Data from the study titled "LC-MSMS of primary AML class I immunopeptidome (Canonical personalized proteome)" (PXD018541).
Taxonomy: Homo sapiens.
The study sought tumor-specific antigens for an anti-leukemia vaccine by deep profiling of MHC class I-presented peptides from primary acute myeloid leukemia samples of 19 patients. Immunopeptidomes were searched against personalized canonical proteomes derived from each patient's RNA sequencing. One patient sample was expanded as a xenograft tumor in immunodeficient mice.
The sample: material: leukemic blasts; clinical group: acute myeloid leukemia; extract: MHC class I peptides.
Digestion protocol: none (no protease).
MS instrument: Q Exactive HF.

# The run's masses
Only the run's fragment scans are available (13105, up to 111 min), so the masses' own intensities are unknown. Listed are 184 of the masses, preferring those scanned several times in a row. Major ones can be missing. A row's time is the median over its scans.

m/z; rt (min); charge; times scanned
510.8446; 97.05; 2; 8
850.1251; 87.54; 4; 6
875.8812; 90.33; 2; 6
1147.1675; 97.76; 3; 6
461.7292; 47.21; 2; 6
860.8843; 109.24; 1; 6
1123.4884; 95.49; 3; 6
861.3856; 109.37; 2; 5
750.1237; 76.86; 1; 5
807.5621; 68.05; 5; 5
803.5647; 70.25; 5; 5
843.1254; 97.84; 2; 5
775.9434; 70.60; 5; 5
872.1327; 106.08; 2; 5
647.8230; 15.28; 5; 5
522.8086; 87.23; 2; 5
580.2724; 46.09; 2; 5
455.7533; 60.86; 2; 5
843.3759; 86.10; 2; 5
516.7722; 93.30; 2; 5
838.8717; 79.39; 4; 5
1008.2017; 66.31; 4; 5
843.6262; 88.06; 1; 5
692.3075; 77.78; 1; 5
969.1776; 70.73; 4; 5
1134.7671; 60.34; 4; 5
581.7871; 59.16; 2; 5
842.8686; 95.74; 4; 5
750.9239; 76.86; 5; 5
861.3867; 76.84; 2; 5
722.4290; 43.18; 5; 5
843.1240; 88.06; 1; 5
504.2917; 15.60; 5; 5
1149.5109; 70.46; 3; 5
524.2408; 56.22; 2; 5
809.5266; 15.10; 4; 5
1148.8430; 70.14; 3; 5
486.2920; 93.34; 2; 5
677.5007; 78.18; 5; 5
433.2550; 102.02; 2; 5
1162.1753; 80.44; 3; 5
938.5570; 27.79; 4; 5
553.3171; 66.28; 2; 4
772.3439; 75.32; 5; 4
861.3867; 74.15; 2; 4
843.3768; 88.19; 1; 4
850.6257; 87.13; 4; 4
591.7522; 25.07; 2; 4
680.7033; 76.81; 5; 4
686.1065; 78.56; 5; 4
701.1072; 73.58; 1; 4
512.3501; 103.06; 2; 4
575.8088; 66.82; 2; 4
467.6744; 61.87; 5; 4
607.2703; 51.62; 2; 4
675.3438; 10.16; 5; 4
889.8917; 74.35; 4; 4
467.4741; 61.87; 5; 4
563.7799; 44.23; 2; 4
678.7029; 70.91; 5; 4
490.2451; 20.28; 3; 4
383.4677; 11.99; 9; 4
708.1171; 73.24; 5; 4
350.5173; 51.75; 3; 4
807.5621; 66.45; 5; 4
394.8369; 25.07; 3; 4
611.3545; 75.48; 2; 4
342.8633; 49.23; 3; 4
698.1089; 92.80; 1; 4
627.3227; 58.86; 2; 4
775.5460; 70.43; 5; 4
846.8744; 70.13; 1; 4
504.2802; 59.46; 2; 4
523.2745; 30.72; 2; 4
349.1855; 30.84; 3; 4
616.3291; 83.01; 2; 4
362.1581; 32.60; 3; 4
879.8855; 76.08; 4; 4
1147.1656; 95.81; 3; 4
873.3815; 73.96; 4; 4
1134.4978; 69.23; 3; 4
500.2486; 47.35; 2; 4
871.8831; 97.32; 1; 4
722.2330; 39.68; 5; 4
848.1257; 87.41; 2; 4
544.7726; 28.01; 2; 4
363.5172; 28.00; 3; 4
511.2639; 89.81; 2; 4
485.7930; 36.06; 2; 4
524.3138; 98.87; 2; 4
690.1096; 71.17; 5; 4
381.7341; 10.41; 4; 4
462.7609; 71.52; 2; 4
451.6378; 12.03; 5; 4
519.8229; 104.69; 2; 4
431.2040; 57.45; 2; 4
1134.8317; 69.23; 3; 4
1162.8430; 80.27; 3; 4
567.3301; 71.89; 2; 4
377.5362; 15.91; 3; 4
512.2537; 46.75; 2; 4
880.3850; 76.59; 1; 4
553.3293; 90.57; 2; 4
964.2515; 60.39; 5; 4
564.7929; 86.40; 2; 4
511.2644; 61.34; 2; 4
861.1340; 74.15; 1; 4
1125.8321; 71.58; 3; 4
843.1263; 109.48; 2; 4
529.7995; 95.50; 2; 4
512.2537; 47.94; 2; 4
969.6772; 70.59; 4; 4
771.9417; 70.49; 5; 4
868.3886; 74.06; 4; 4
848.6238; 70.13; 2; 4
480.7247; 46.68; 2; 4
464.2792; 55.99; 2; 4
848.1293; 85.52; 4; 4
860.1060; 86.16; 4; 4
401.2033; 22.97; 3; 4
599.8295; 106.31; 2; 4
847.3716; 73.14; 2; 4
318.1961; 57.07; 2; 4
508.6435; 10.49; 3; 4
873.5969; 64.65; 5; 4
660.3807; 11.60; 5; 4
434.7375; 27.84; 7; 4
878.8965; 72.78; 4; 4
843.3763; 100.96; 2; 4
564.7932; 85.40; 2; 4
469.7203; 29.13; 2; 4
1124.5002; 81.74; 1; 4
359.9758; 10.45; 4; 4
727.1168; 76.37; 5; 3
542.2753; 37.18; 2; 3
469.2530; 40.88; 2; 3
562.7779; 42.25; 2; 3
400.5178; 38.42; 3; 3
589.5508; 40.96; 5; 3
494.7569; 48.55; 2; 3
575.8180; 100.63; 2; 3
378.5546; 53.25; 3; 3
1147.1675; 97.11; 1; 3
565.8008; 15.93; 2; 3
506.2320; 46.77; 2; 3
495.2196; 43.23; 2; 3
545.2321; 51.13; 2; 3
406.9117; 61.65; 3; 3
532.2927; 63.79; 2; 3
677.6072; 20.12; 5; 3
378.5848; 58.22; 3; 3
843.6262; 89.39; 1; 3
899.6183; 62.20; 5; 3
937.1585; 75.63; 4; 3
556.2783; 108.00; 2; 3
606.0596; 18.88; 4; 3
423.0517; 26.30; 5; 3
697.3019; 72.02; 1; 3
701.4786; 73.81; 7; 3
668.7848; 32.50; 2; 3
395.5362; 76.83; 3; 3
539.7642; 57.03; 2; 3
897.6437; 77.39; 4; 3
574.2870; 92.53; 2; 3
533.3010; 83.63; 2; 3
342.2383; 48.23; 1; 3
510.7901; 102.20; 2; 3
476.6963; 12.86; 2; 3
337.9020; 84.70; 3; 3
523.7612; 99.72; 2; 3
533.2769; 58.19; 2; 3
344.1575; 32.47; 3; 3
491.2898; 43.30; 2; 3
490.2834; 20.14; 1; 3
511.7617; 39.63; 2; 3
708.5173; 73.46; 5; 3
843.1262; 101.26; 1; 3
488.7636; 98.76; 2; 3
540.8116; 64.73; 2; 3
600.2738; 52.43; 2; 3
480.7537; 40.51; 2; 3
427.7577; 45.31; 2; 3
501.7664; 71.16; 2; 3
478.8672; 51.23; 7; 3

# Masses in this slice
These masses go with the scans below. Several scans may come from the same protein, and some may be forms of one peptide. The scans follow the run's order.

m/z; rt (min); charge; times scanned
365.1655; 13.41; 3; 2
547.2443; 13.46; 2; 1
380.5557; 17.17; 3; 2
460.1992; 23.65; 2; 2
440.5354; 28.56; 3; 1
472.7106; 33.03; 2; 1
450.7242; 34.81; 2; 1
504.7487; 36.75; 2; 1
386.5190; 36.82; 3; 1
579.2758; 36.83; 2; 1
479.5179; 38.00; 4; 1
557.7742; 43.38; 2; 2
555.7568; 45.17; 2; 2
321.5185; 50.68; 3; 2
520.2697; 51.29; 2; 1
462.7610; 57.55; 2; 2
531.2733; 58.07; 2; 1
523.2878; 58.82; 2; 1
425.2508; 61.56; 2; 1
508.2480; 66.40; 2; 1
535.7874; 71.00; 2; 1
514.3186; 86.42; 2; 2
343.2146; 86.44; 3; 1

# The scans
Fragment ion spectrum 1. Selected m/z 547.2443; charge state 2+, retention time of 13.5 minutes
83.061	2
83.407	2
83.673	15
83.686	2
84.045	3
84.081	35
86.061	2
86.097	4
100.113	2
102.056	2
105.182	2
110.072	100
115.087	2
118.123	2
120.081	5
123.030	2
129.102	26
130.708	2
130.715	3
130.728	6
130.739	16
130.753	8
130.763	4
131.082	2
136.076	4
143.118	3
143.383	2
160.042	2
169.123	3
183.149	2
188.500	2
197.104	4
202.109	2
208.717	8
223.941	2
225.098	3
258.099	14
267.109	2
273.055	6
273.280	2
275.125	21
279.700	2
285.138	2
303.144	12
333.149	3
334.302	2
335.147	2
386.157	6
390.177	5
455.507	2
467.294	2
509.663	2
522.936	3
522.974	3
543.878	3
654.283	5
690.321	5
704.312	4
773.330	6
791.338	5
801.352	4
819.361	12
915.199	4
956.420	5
Proposed peptide: HHEATQSHF - confident, 99%
Source protein: Zinc finger protein with KRAB and SCAN domains 1 (ZKSCAN1, P17029)
Peak annotations:
84.05 → immonium E-H2O
102.06 → immonium E
110.07 → immonium H
120.08 → immonium F
197.10 → internal SH-CO
225.10 → internal SH
267.11 → internal HE
275.13 → b2
303.14 → y2
386.16 → b3-H2O
390.18 → y3
690.32 → y6
704.31 → b6
773.33 → b7-H2O
791.34 → b7
801.35 → y7-H2O
819.36 → y7
956.42 → y8

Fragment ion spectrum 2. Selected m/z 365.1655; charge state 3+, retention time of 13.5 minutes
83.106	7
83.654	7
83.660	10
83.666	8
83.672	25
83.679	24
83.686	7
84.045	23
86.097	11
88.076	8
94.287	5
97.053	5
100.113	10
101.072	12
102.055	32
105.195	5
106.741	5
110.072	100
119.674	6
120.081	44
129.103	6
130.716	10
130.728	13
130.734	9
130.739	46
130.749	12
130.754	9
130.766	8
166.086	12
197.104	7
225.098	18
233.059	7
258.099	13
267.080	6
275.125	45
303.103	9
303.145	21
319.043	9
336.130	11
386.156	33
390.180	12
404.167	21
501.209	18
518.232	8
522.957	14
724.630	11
Same neutral mass as scan 1, at another charge and at about the same time. Recurring here: scan 1's b2, y2 and y3.
Proposed peptide: HHEATQSHF - confident, 99%
Source protein: Zinc finger protein with KRAB and SCAN domains 1 (ZKSCAN1, P17029)
Peak annotations:
84.05 → immonium E-H2O
101.07 → immonium Q
102.06 → immonium E
110.07 → immonium H
120.08 → immonium F
166.09 → y1
197.10 → internal SH-CO
225.10 → internal SH
275.13 → b2
303.15 → y2
386.16 → b3-H2O
390.18 → y3
404.17 → b3
501.21 → y4-NH3
518.23 → y4

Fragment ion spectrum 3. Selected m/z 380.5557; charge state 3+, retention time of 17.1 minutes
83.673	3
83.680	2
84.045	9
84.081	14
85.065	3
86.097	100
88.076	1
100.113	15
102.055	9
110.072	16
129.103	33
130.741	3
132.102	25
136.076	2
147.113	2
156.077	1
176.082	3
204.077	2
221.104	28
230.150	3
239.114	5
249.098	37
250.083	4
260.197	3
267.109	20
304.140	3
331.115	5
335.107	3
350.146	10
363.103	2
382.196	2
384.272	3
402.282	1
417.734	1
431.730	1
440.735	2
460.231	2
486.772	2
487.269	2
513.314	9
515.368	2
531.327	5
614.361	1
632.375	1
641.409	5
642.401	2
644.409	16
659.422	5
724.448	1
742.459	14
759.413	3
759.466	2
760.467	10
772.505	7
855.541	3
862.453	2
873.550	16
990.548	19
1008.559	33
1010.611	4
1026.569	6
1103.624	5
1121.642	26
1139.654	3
Proposed peptide: EHTKERVKL - confident, 99%
Source protein: Protein RCC2 (RCC2, Q9P258)
Peak annotations:
84.05 → immonium E-H2O
84.08 → immonium K-NH3
86.10 → immonium L/I
102.06 → a1
110.07 → immonium H
132.10 → y1
230.15 → internal TK
239.11 → a2
249.10 → b2-H2O
260.20 → y2
267.11 → b2
350.15 → b3-H2O
382.20 → b6-H2O++
384.27 → internal RVK
431.73 → b7-H2O++
440.74 → b7++
513.31 → internal KERV
515.37 → y4
644.41 → y5
772.51 → y6
855.54 → y7-H2O
862.45 → b7-H2O
873.55 → y7
990.55 → b8-H2O
1008.56 → b8
1010.61 → y8
1139.65 → p

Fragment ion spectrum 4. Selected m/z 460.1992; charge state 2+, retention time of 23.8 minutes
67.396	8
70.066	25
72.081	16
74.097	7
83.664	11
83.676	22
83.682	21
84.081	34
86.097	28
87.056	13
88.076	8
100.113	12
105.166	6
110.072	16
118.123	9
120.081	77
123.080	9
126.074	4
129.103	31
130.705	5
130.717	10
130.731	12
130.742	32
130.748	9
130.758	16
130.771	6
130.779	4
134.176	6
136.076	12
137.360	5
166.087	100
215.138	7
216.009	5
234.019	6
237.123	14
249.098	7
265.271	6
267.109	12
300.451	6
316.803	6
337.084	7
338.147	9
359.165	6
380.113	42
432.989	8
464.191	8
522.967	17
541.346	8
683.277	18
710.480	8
Proposed peptide: EHAGSSNAF - confident, 99%
Source protein: Insulin-degrading enzyme (IDE, P14735)
Peak annotations:
87.06 → immonium N
110.07 → immonium H
120.08 → immonium F
166.09 → y1
237.12 → y2
249.10 → b2-H2O
267.11 → b2
338.15 → b3
464.19 → b5-H2O
683.28 → b7

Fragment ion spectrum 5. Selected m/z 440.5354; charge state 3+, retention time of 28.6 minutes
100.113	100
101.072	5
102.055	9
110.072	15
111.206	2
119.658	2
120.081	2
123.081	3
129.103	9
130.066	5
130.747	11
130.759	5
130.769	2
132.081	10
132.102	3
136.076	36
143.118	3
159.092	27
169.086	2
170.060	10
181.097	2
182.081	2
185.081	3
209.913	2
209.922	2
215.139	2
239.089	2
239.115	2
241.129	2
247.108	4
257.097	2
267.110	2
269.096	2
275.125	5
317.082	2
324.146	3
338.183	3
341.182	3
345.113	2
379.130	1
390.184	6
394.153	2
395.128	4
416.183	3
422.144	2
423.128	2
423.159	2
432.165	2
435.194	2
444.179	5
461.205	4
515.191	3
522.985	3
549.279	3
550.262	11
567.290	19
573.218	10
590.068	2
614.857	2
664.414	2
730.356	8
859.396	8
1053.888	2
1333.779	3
Proposed peptide: WHHEYQTRY - confident, 99%
Source protein: Lipopolysaccharide-responsive and beige-like anchor protein (LRBA, P50851)
Peak annotations:
101.07 → immonium Q
102.06 → immonium E
110.07 → immonium H
136.08 → immonium Y
159.09 → immonium W
182.08 → y1
324.15 → b2
338.18 → y2
461.21 → b3
549.28 → y4-H2O
550.26 → y4-NH3
567.29 → y4
730.36 → y5
859.40 → y6

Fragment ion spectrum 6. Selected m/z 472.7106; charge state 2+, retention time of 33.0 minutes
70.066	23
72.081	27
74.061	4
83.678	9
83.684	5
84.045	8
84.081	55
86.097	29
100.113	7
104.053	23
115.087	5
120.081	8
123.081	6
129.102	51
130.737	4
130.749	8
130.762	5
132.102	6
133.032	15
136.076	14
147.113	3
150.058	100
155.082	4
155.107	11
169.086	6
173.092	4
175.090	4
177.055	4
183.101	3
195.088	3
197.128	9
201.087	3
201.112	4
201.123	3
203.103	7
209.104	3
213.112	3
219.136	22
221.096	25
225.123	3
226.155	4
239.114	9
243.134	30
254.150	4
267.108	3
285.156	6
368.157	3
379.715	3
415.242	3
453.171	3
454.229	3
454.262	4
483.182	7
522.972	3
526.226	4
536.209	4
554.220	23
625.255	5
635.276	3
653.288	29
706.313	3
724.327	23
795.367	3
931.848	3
Proposed peptide: THEDAVAAM - confident, 99%
Source protein: Heterogeneous nuclear ribonucleoprotein H (HNRNPH1, P31943) (or a close relative)
Peak annotations:
72.08 → immonium V
74.06 → a1
84.05 → immonium E-H2O
104.05 → immonium M
150.06 → y1
221.10 → y2
239.11 → b2
368.16 → b3
453.17 → internal HEDA
483.18 → b4
526.23 → a5
536.21 → b5-H2O
554.22 → b5
635.28 → b6-H2O
653.29 → b6
706.31 → y7
724.33 → b7
795.37 → b8

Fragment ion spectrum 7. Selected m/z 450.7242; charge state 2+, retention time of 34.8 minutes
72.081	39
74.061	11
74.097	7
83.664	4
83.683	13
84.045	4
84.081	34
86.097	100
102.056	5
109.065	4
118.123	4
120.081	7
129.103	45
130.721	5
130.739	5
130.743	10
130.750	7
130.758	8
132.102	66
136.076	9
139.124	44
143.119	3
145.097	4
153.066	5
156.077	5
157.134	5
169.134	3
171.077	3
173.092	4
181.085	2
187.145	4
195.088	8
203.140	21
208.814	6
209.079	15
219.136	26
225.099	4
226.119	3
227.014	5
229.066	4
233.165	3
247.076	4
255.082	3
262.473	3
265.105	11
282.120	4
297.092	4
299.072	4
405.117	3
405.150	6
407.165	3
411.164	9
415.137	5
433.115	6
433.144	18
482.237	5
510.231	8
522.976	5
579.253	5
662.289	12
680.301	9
Proposed peptide: GHSEVSTAI - confident, 99%
Source protein: Protein RRP5 homolog (PDCD11, Q14690)
Peak annotations:
72.08 → immonium V
74.06 → immonium T
84.05 → immonium E-H2O
86.10 → immonium L/I
102.06 → immonium E
132.10 → y1
195.09 → b2
203.14 → y2
282.12 → b3
411.16 → b4
482.24 → a5
510.23 → b5
579.25 → b6-H2O
680.30 → b7-H2O

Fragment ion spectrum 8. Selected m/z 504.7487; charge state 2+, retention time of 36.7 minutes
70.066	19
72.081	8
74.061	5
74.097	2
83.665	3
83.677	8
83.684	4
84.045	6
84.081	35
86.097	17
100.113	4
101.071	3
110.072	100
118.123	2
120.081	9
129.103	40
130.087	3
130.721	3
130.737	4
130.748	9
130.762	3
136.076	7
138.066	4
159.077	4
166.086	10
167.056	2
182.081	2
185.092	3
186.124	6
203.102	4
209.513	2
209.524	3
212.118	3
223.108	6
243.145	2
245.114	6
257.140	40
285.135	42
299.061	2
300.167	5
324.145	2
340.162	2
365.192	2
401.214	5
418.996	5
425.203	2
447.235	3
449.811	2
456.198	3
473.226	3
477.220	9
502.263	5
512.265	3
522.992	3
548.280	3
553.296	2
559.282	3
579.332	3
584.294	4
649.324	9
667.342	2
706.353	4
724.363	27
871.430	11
Proposed peptide: HFGGGKTTGF - confident, 99%
Source protein: Small ribosomal subunit protein eS24 (RPS24, P62847)
Peak annotations:
74.06 → immonium T
84.08 → immonium K-NH3
110.07 → immonium H
120.08 → immonium F
159.08 → internal TG
166.09 → y1
185.09 → internal TT-H2O
186.12 → internal GK
203.10 → internal TT
223.11 → y2
243.15 → internal GGK
257.14 → a2
285.14 → b2
300.17 → internal GGGK
324.15 → b3-H2O
425.20 → y4
456.20 → b5
553.30 → y5
584.29 → b6
667.34 → y7
706.35 → y8-H2O
724.36 → y8
871.43 → y9

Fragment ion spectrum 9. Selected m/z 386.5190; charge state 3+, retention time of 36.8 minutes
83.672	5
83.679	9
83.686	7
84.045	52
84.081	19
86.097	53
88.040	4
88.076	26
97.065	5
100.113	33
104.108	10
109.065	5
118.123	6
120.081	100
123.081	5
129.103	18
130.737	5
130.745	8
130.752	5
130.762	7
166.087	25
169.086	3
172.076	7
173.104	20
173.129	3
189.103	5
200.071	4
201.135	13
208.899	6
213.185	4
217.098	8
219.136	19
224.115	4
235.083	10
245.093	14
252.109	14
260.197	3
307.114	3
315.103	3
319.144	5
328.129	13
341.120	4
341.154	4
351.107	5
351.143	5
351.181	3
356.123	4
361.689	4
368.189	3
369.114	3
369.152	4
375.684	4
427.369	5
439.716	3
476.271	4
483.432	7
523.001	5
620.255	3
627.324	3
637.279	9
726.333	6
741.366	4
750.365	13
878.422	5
Proposed peptide: NHNRDLQNF - confident, 98%
Source protein: Inositol 1,4,5-trisphosphate-gated calcium channel ITPR1 (ITPR1, Q14643) (or a close relative)
Peak annotations:
84.05 → immonium Q-NH3
86.10 → immonium L/I
88.04 → immonium D
120.08 → immonium F
166.09 → y1
224.12 → a2
235.08 → b2-NH3
252.11 → b2
319.14 → b5++
375.68 → b6++
439.72 → b7++
620.26 → b5-NH3
637.28 → b5
750.37 → b6
878.42 → b7

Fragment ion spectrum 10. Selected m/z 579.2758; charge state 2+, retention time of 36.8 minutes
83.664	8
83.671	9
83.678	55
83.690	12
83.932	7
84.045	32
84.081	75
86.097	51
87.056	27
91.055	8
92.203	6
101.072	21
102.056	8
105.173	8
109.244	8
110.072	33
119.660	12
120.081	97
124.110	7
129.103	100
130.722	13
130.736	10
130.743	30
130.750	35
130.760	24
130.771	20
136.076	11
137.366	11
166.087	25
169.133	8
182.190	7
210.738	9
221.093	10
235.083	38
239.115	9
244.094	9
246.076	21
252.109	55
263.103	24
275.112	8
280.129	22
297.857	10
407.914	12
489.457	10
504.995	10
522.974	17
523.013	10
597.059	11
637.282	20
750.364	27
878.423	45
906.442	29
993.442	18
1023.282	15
Same neutral mass as scan 9, in a different charge state and at about the same time. Recurring here: scan 9's b2, b5, b6, b7 and y1.
Proposed peptide: NHNRDLQNF - confident, 99%
Source protein: Inositol 1,4,5-trisphosphate-gated calcium channel ITPR1 (ITPR1, Q14643) (or a close relative)
Peak annotations:
84.05 → immonium Q-NH3
86.10 → immonium L/I
87.06 → a1
101.07 → immonium Q
110.07 → immonium H
120.08 → immonium F
166.09 → y1
235.08 → b2-NH3
252.11 → b2
263.10 → y2-NH3
280.13 → y2
637.28 → b5
750.36 → b6
878.42 → b7
906.44 → y7

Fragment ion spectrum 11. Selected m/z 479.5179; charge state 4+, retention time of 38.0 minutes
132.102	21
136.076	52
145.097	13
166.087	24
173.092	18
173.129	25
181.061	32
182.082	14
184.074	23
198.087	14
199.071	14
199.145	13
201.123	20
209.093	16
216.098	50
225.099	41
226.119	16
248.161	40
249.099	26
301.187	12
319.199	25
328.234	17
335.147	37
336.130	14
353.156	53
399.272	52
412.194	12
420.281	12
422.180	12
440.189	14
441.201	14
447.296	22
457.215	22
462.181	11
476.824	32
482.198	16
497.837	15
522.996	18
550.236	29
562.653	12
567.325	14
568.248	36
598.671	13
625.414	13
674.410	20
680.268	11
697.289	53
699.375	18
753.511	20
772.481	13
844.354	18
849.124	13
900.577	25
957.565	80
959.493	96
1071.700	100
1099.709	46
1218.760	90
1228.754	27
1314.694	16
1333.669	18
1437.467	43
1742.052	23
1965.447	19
Proposed peptide: SQHSQEFINRLKKAKT - confident, 98%
Source protein: tRNA methyltransferase 10 homolog C (TRMT10C, Q7L0Y3)
Peak annotations:
198.09 → b2-H2O
199.07 → b2-NH3
216.10 → b2
248.16 → y2
301.19 → y3-H2O
319.20 → y3
328.23 → internal KKA
335.15 → b3-H2O
336.13 → b3-NH3
353.16 → b3
412.19 → a4
422.18 → b4-H2O
440.19 → b4
447.30 → y4
482.20 → internal HSQE
550.24 → b5-H2O
567.33 → y14+++
568.25 → b5
674.41 → y11++
680.27 → b6-NH3
697.29 → b6
844.35 → b7
1071.70 → y9
1218.76 → y10

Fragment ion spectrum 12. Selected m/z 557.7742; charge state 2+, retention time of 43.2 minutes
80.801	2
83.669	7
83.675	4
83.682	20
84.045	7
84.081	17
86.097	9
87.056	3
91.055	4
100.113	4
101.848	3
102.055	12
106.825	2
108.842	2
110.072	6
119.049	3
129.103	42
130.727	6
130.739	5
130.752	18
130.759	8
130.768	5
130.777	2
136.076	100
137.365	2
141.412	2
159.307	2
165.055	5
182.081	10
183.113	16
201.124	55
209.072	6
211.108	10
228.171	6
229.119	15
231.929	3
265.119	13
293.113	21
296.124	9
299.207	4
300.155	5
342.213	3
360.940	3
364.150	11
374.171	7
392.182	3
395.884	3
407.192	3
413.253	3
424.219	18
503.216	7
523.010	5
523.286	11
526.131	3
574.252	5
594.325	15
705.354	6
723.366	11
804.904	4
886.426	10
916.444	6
Proposed peptide: EVYEAVKNY - confident, 99%
Source protein: Protein polybromo-1 (PBRM1, Q86U86)
Peak annotations:
84.05 → immonium E-H2O
84.08 → immonium K-NH3
87.06 → immonium N
102.06 → a1
136.08 → immonium Y
182.08 → y1
201.12 → a2
211.11 → b2-H2O
228.17 → internal VK
229.12 → b2
265.12 → internal YE-CO
293.11 → internal YE
296.12 → y2
299.21 → internal AVK
300.16 → internal EAV
342.21 → internal VKN
364.15 → internal YEA
374.17 → b3-H2O
392.18 → b3
407.19 → y3-NH3
413.25 → internal AVKN
424.22 → y3
503.22 → b4-H2O
523.29 → y4
574.25 → b5-H2O
594.33 → y5
705.35 → y6-H2O
723.37 → y6
886.43 → y7
916.44 → b8-NH3

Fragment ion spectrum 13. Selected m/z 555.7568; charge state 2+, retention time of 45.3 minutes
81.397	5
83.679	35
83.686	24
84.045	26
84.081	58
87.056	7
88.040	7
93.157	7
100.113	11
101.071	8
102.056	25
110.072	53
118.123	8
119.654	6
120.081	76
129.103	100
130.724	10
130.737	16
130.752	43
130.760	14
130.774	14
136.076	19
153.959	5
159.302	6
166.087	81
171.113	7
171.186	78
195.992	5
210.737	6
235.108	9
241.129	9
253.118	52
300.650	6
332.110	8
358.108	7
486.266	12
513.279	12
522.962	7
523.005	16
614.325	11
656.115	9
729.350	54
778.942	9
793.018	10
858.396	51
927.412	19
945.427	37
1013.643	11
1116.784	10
Proposed peptide: TRLDQDESF - confident, 99%
Source protein: Apoptotic protease-activating factor 1 (APAF1, O14727)
Peak annotations:
84.05 → immonium E-H2O
88.04 → immonium D
101.07 → immonium Q
102.06 → immonium E
120.08 → immonium F
166.09 → y1
235.11 → y2-H2O
241.13 → b2-NH3
253.12 → y2
332.11 → internal DES
486.27 → b4
513.28 → internal RLDQ
614.33 → b5
729.35 → b6
858.40 → b7
927.41 → b8-H2O
945.43 → b8

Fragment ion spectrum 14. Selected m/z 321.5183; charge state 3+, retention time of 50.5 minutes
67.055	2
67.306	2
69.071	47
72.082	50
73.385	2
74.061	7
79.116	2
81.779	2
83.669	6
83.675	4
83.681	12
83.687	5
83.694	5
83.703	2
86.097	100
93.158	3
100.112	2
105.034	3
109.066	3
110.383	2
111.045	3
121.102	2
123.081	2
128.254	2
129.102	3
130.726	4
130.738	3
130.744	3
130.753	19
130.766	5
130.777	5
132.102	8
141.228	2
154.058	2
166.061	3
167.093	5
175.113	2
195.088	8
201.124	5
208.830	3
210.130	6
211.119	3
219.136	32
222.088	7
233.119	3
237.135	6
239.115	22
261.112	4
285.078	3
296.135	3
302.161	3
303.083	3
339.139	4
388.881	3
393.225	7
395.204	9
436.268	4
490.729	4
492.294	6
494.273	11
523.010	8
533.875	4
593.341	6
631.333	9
Proposed peptide: THGVVHVTI - confident, 98%
Source protein: Protein NDRG3 (NDRG3, Q9UGV2)
Peak annotations:
72.08 → immonium V
74.06 → a1
86.10 → immonium L/I
132.10 → y1
167.09 → internal HG-CO
195.09 → internal HG
201.12 → internal VT
211.12 → a2
237.14 → internal VH
239.12 → b2
296.14 → b3
393.23 → internal HGVV
395.20 → b4
494.27 → b5
631.33 → b6

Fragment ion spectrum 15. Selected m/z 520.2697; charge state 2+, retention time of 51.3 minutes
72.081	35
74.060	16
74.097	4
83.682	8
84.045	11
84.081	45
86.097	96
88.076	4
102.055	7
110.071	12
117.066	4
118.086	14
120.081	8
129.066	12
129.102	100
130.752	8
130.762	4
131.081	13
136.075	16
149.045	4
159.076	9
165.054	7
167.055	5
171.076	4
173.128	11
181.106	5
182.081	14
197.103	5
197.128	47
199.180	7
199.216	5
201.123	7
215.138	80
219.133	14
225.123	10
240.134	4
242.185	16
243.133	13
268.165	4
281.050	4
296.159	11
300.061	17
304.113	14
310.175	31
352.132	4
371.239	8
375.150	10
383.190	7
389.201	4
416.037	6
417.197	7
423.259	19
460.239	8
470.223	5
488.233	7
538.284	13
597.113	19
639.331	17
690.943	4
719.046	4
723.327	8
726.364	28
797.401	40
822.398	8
Proposed peptide: EIASTDLKY - confident, 99%
Source protein: Immunoglobulin-binding protein 1 (IGBP1, P78318)
Peak annotations:
74.06 → immonium T
84.05 → immonium E-H2O
84.08 → immonium K-NH3
86.10 → immonium L/I
102.06 → a1
131.08 → internal AS-CO
136.08 → immonium Y
159.08 → internal AS
182.08 → y1
215.14 → a2
225.12 → b2-H2O
242.19 → internal LK
243.13 → b2
296.16 → b3-H2O
304.11 → internal STD
310.18 → y2
375.15 → internal ASTD
383.19 → b4-H2O
417.20 → internal STDL
423.26 → y3
538.28 → y4
639.33 → y5
726.36 → y6
797.40 → y7

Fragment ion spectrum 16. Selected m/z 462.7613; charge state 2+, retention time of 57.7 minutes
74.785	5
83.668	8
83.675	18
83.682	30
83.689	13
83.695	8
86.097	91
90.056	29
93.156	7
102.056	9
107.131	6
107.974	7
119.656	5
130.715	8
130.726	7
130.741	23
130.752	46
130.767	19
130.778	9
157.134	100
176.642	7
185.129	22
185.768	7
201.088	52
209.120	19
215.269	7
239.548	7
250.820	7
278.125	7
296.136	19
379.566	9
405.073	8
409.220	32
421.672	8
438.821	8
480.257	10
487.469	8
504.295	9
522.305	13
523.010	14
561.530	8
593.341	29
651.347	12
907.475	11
Proposed peptide: SHAILEALA - probable, 85% / ALASHLIEA - unlikely, 10%
Source protein: F-box/LRR-repeat protein 8 (FBXL8, Q96CD0)
Peak annotations (top candidate):
86.10 → immonium L/I
90.06 → y1
102.06 → immonium E
185.13 → y2-H2O
278.13 → b3-H2O
296.14 → b3
409.22 → b4
504.30 → b5-H2O
522.31 → b5
651.35 → b6

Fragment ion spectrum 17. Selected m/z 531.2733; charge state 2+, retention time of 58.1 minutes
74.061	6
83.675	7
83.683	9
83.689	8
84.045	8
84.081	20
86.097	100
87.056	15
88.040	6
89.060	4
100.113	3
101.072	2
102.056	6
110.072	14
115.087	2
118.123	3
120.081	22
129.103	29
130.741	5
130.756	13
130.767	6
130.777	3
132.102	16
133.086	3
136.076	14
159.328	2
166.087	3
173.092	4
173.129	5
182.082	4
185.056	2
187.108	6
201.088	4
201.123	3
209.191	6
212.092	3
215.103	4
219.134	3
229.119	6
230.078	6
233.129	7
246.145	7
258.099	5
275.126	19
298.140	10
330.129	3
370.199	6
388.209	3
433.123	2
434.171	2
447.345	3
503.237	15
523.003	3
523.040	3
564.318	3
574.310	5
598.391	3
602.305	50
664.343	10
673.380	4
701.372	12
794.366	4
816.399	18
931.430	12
Proposed peptide: HHLDVVDNL - confident, 99%
Source protein: BRCA1-A complex subunit Abraxas 1 (ABRAXAS1, Q6UWZ7)
Peak annotations:
86.10 → immonium L/I
87.06 → immonium N
88.04 → immonium D
110.07 → immonium H
132.10 → y1
187.11 → internal DV-CO
215.10 → internal DV
229.12 → y2-NH3
230.08 → internal DN
246.15 → y2
275.13 → b2
370.20 → b3-H2O
388.21 → b3
503.24 → b4
574.31 → a5
602.31 → b5
673.38 → a6
701.37 → b6
816.40 → b7

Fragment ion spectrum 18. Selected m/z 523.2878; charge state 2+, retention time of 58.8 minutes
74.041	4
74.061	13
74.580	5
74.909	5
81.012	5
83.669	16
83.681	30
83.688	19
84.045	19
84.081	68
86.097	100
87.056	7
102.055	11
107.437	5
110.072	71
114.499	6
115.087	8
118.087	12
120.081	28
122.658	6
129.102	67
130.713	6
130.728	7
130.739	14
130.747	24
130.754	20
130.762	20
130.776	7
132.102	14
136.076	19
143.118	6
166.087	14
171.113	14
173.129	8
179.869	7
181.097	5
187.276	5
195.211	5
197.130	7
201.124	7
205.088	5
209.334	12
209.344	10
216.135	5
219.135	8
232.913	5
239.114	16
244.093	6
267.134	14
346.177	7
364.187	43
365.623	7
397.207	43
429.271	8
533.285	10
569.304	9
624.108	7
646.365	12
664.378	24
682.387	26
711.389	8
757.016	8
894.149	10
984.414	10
Proposed peptide: HTKTTLPTF - probable, 90%
Source protein: Sorting nexin-5 (SNX5, Q9Y5X3)
Peak annotations:
74.06 → immonium T
84.08 → immonium K-NH3
86.10 → immonium L/I
110.07 → immonium H
120.08 → immonium F
166.09 → y1
239.11 → b2
267.13 → y2
346.18 → y3-H2O
364.19 → y3
569.30 → b5
664.38 → b6-H2O
682.39 → b6

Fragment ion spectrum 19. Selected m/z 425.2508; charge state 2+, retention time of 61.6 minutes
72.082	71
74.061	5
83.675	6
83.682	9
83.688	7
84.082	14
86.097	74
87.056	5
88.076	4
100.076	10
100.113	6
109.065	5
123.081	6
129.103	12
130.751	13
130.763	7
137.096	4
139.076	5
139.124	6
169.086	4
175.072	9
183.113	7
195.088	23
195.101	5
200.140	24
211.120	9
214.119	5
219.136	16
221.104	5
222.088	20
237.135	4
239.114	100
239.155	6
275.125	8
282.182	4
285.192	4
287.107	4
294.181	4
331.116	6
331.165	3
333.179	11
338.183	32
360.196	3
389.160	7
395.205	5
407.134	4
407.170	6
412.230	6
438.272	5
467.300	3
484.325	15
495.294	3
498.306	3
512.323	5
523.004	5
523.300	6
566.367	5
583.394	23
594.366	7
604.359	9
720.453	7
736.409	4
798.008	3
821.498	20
Proposed peptide: unknown

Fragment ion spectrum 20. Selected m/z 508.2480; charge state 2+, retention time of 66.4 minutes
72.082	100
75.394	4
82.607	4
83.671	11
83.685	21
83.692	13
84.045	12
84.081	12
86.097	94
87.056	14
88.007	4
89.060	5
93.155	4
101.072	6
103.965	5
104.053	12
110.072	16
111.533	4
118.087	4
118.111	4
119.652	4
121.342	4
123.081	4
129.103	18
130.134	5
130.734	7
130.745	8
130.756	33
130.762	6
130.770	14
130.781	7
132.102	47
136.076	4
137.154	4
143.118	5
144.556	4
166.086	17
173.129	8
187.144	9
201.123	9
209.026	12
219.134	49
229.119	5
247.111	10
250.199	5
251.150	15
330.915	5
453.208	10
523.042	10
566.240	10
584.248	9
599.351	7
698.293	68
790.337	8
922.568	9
Proposed peptide: HLDSMNVSL - confident, 99%
Source protein: Intermembrane lipid transfer protein VPS13C (VPS13C, Q709C8)
Peak annotations:
72.08 → immonium V
86.10 → immonium L/I
87.06 → immonium N
104.05 → immonium M
110.07 → immonium H
132.10 → y1
201.12 → y2-H2O
219.13 → y2
229.12 → internal LD
251.15 → b2
453.21 → b4
566.24 → b5-H2O
584.25 → b5
698.29 → b6

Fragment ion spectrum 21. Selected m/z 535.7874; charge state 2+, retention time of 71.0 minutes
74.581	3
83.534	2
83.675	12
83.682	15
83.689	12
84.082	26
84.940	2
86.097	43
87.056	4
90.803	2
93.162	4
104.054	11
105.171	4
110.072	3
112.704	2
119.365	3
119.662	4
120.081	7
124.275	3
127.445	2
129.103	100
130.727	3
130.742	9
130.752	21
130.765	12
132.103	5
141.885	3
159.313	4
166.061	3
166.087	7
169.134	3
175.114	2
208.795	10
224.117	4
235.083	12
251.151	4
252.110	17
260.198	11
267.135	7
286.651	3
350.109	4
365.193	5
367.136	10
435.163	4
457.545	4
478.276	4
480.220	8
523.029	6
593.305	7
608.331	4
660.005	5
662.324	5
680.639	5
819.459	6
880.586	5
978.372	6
Proposed peptide: NHDIISMKL - confident, 99%
Source protein: Vesicular integral-membrane protein VIP36 (LMAN2, Q12907)
Peak annotations:
84.08 → immonium K-NH3
86.10 → immonium L/I
87.06 → a1
104.05 → immonium M
110.07 → immonium H
132.10 → y1
224.12 → a2
235.08 → b2-NH3
252.11 → b2
260.20 → y2
350.11 → b3-NH3
367.14 → b3
478.28 → y4
480.22 → b4
593.31 → b5
662.32 → b6-H2O
819.46 → y7

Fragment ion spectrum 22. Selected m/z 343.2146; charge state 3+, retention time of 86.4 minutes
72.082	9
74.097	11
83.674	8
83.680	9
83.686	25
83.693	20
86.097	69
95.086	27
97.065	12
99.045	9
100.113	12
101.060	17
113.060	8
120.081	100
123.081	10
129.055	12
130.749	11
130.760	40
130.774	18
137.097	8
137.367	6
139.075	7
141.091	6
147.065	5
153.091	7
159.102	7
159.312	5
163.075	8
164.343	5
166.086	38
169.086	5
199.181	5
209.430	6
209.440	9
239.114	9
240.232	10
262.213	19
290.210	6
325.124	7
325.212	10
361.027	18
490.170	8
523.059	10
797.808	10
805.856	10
Proposed peptide: THGKLVILF - likely, 70% / anything else - unlikely, 30%
Source protein: Transmembrane protein 164 (TMEM164, Q5U3C3), if the peptide is right
Peak annotations:
72.08 → immonium V
86.10 → immonium L/I
120.08 → immonium F
166.09 → y1
239.11 → b2

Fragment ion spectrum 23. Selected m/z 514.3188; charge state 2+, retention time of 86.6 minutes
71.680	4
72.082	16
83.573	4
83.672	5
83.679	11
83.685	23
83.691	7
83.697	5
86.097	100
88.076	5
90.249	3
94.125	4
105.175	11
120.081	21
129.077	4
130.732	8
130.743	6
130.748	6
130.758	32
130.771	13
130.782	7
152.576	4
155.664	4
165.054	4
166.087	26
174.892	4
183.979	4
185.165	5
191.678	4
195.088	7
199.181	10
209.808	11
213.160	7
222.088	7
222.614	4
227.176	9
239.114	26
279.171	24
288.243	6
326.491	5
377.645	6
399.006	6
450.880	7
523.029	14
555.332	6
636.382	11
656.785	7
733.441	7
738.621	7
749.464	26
Proposed peptide: THGKLVILF - probable, 95%
Source protein: Transmembrane protein 164 (TMEM164, Q5U3C3)
Peak annotations:
72.08 → immonium V
86.10 → immonium L/I
120.08 → immonium F
166.09 → y1
185.17 → internal LV-CO
195.09 → internal HG
199.18 → internal IL-CO
213.16 → internal LV
227.18 → internal IL
239.11 → b2
279.17 → y2
636.38 → b6
749.46 → b7

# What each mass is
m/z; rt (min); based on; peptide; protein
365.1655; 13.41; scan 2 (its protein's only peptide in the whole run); HHEATQSHF; ZKSCAN1 (rests on one peptide)
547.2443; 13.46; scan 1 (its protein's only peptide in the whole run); HHEATQSHF; ZKSCAN1 (rests on one peptide)
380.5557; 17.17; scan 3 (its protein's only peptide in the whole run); EHTKERVKL; RCC2 (rests on one peptide)
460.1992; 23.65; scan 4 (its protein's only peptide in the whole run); EHAGSSNAF; IDE (rests on one peptide)
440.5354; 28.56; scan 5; WHHEYQTRY; LRBA
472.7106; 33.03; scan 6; THEDAVAAM; HNRNPH1 (or a close relative)
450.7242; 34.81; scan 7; GHSEVSTAI; PDCD11
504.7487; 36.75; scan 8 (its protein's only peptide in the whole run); HFGGGKTTGF; RPS24 (rests on one peptide)
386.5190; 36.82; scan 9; NHNRDLQNF; ITPR1 (or a close relative)
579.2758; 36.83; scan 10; NHNRDLQNF; ITPR1 (or a close relative)
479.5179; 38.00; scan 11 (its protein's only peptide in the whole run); SQHSQEFINRLKKAKT; TRMT10C (rests on one peptide)
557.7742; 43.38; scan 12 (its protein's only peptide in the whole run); EVYEAVKNY; PBRM1 (rests on one peptide)
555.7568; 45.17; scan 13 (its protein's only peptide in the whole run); TRLDQDESF; APAF1 (rests on one peptide)
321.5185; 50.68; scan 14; THGVVHVTI; NDRG3
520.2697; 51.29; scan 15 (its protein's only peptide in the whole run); EIASTDLKY; IGBP1 (rests on one peptide)
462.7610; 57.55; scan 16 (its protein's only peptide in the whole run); SHAILEALA; FBXL8 (rests on one peptide)
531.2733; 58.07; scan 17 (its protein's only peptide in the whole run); HHLDVVDNL; ABRAXAS1 (rests on one peptide)
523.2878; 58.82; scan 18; HTKTTLPTF; SNX5
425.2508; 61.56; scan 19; no label; -
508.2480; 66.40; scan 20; HLDSMNVSL; VPS13C
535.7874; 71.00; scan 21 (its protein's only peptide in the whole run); NHDIISMKL; LMAN2 (rests on one peptide)
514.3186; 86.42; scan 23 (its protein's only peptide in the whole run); THGKLVILF; TMEM164 (rests on one peptide)
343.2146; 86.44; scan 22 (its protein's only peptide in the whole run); THGKLVILF (uncertain); TMEM164, if the peptide is right (rests on one peptide)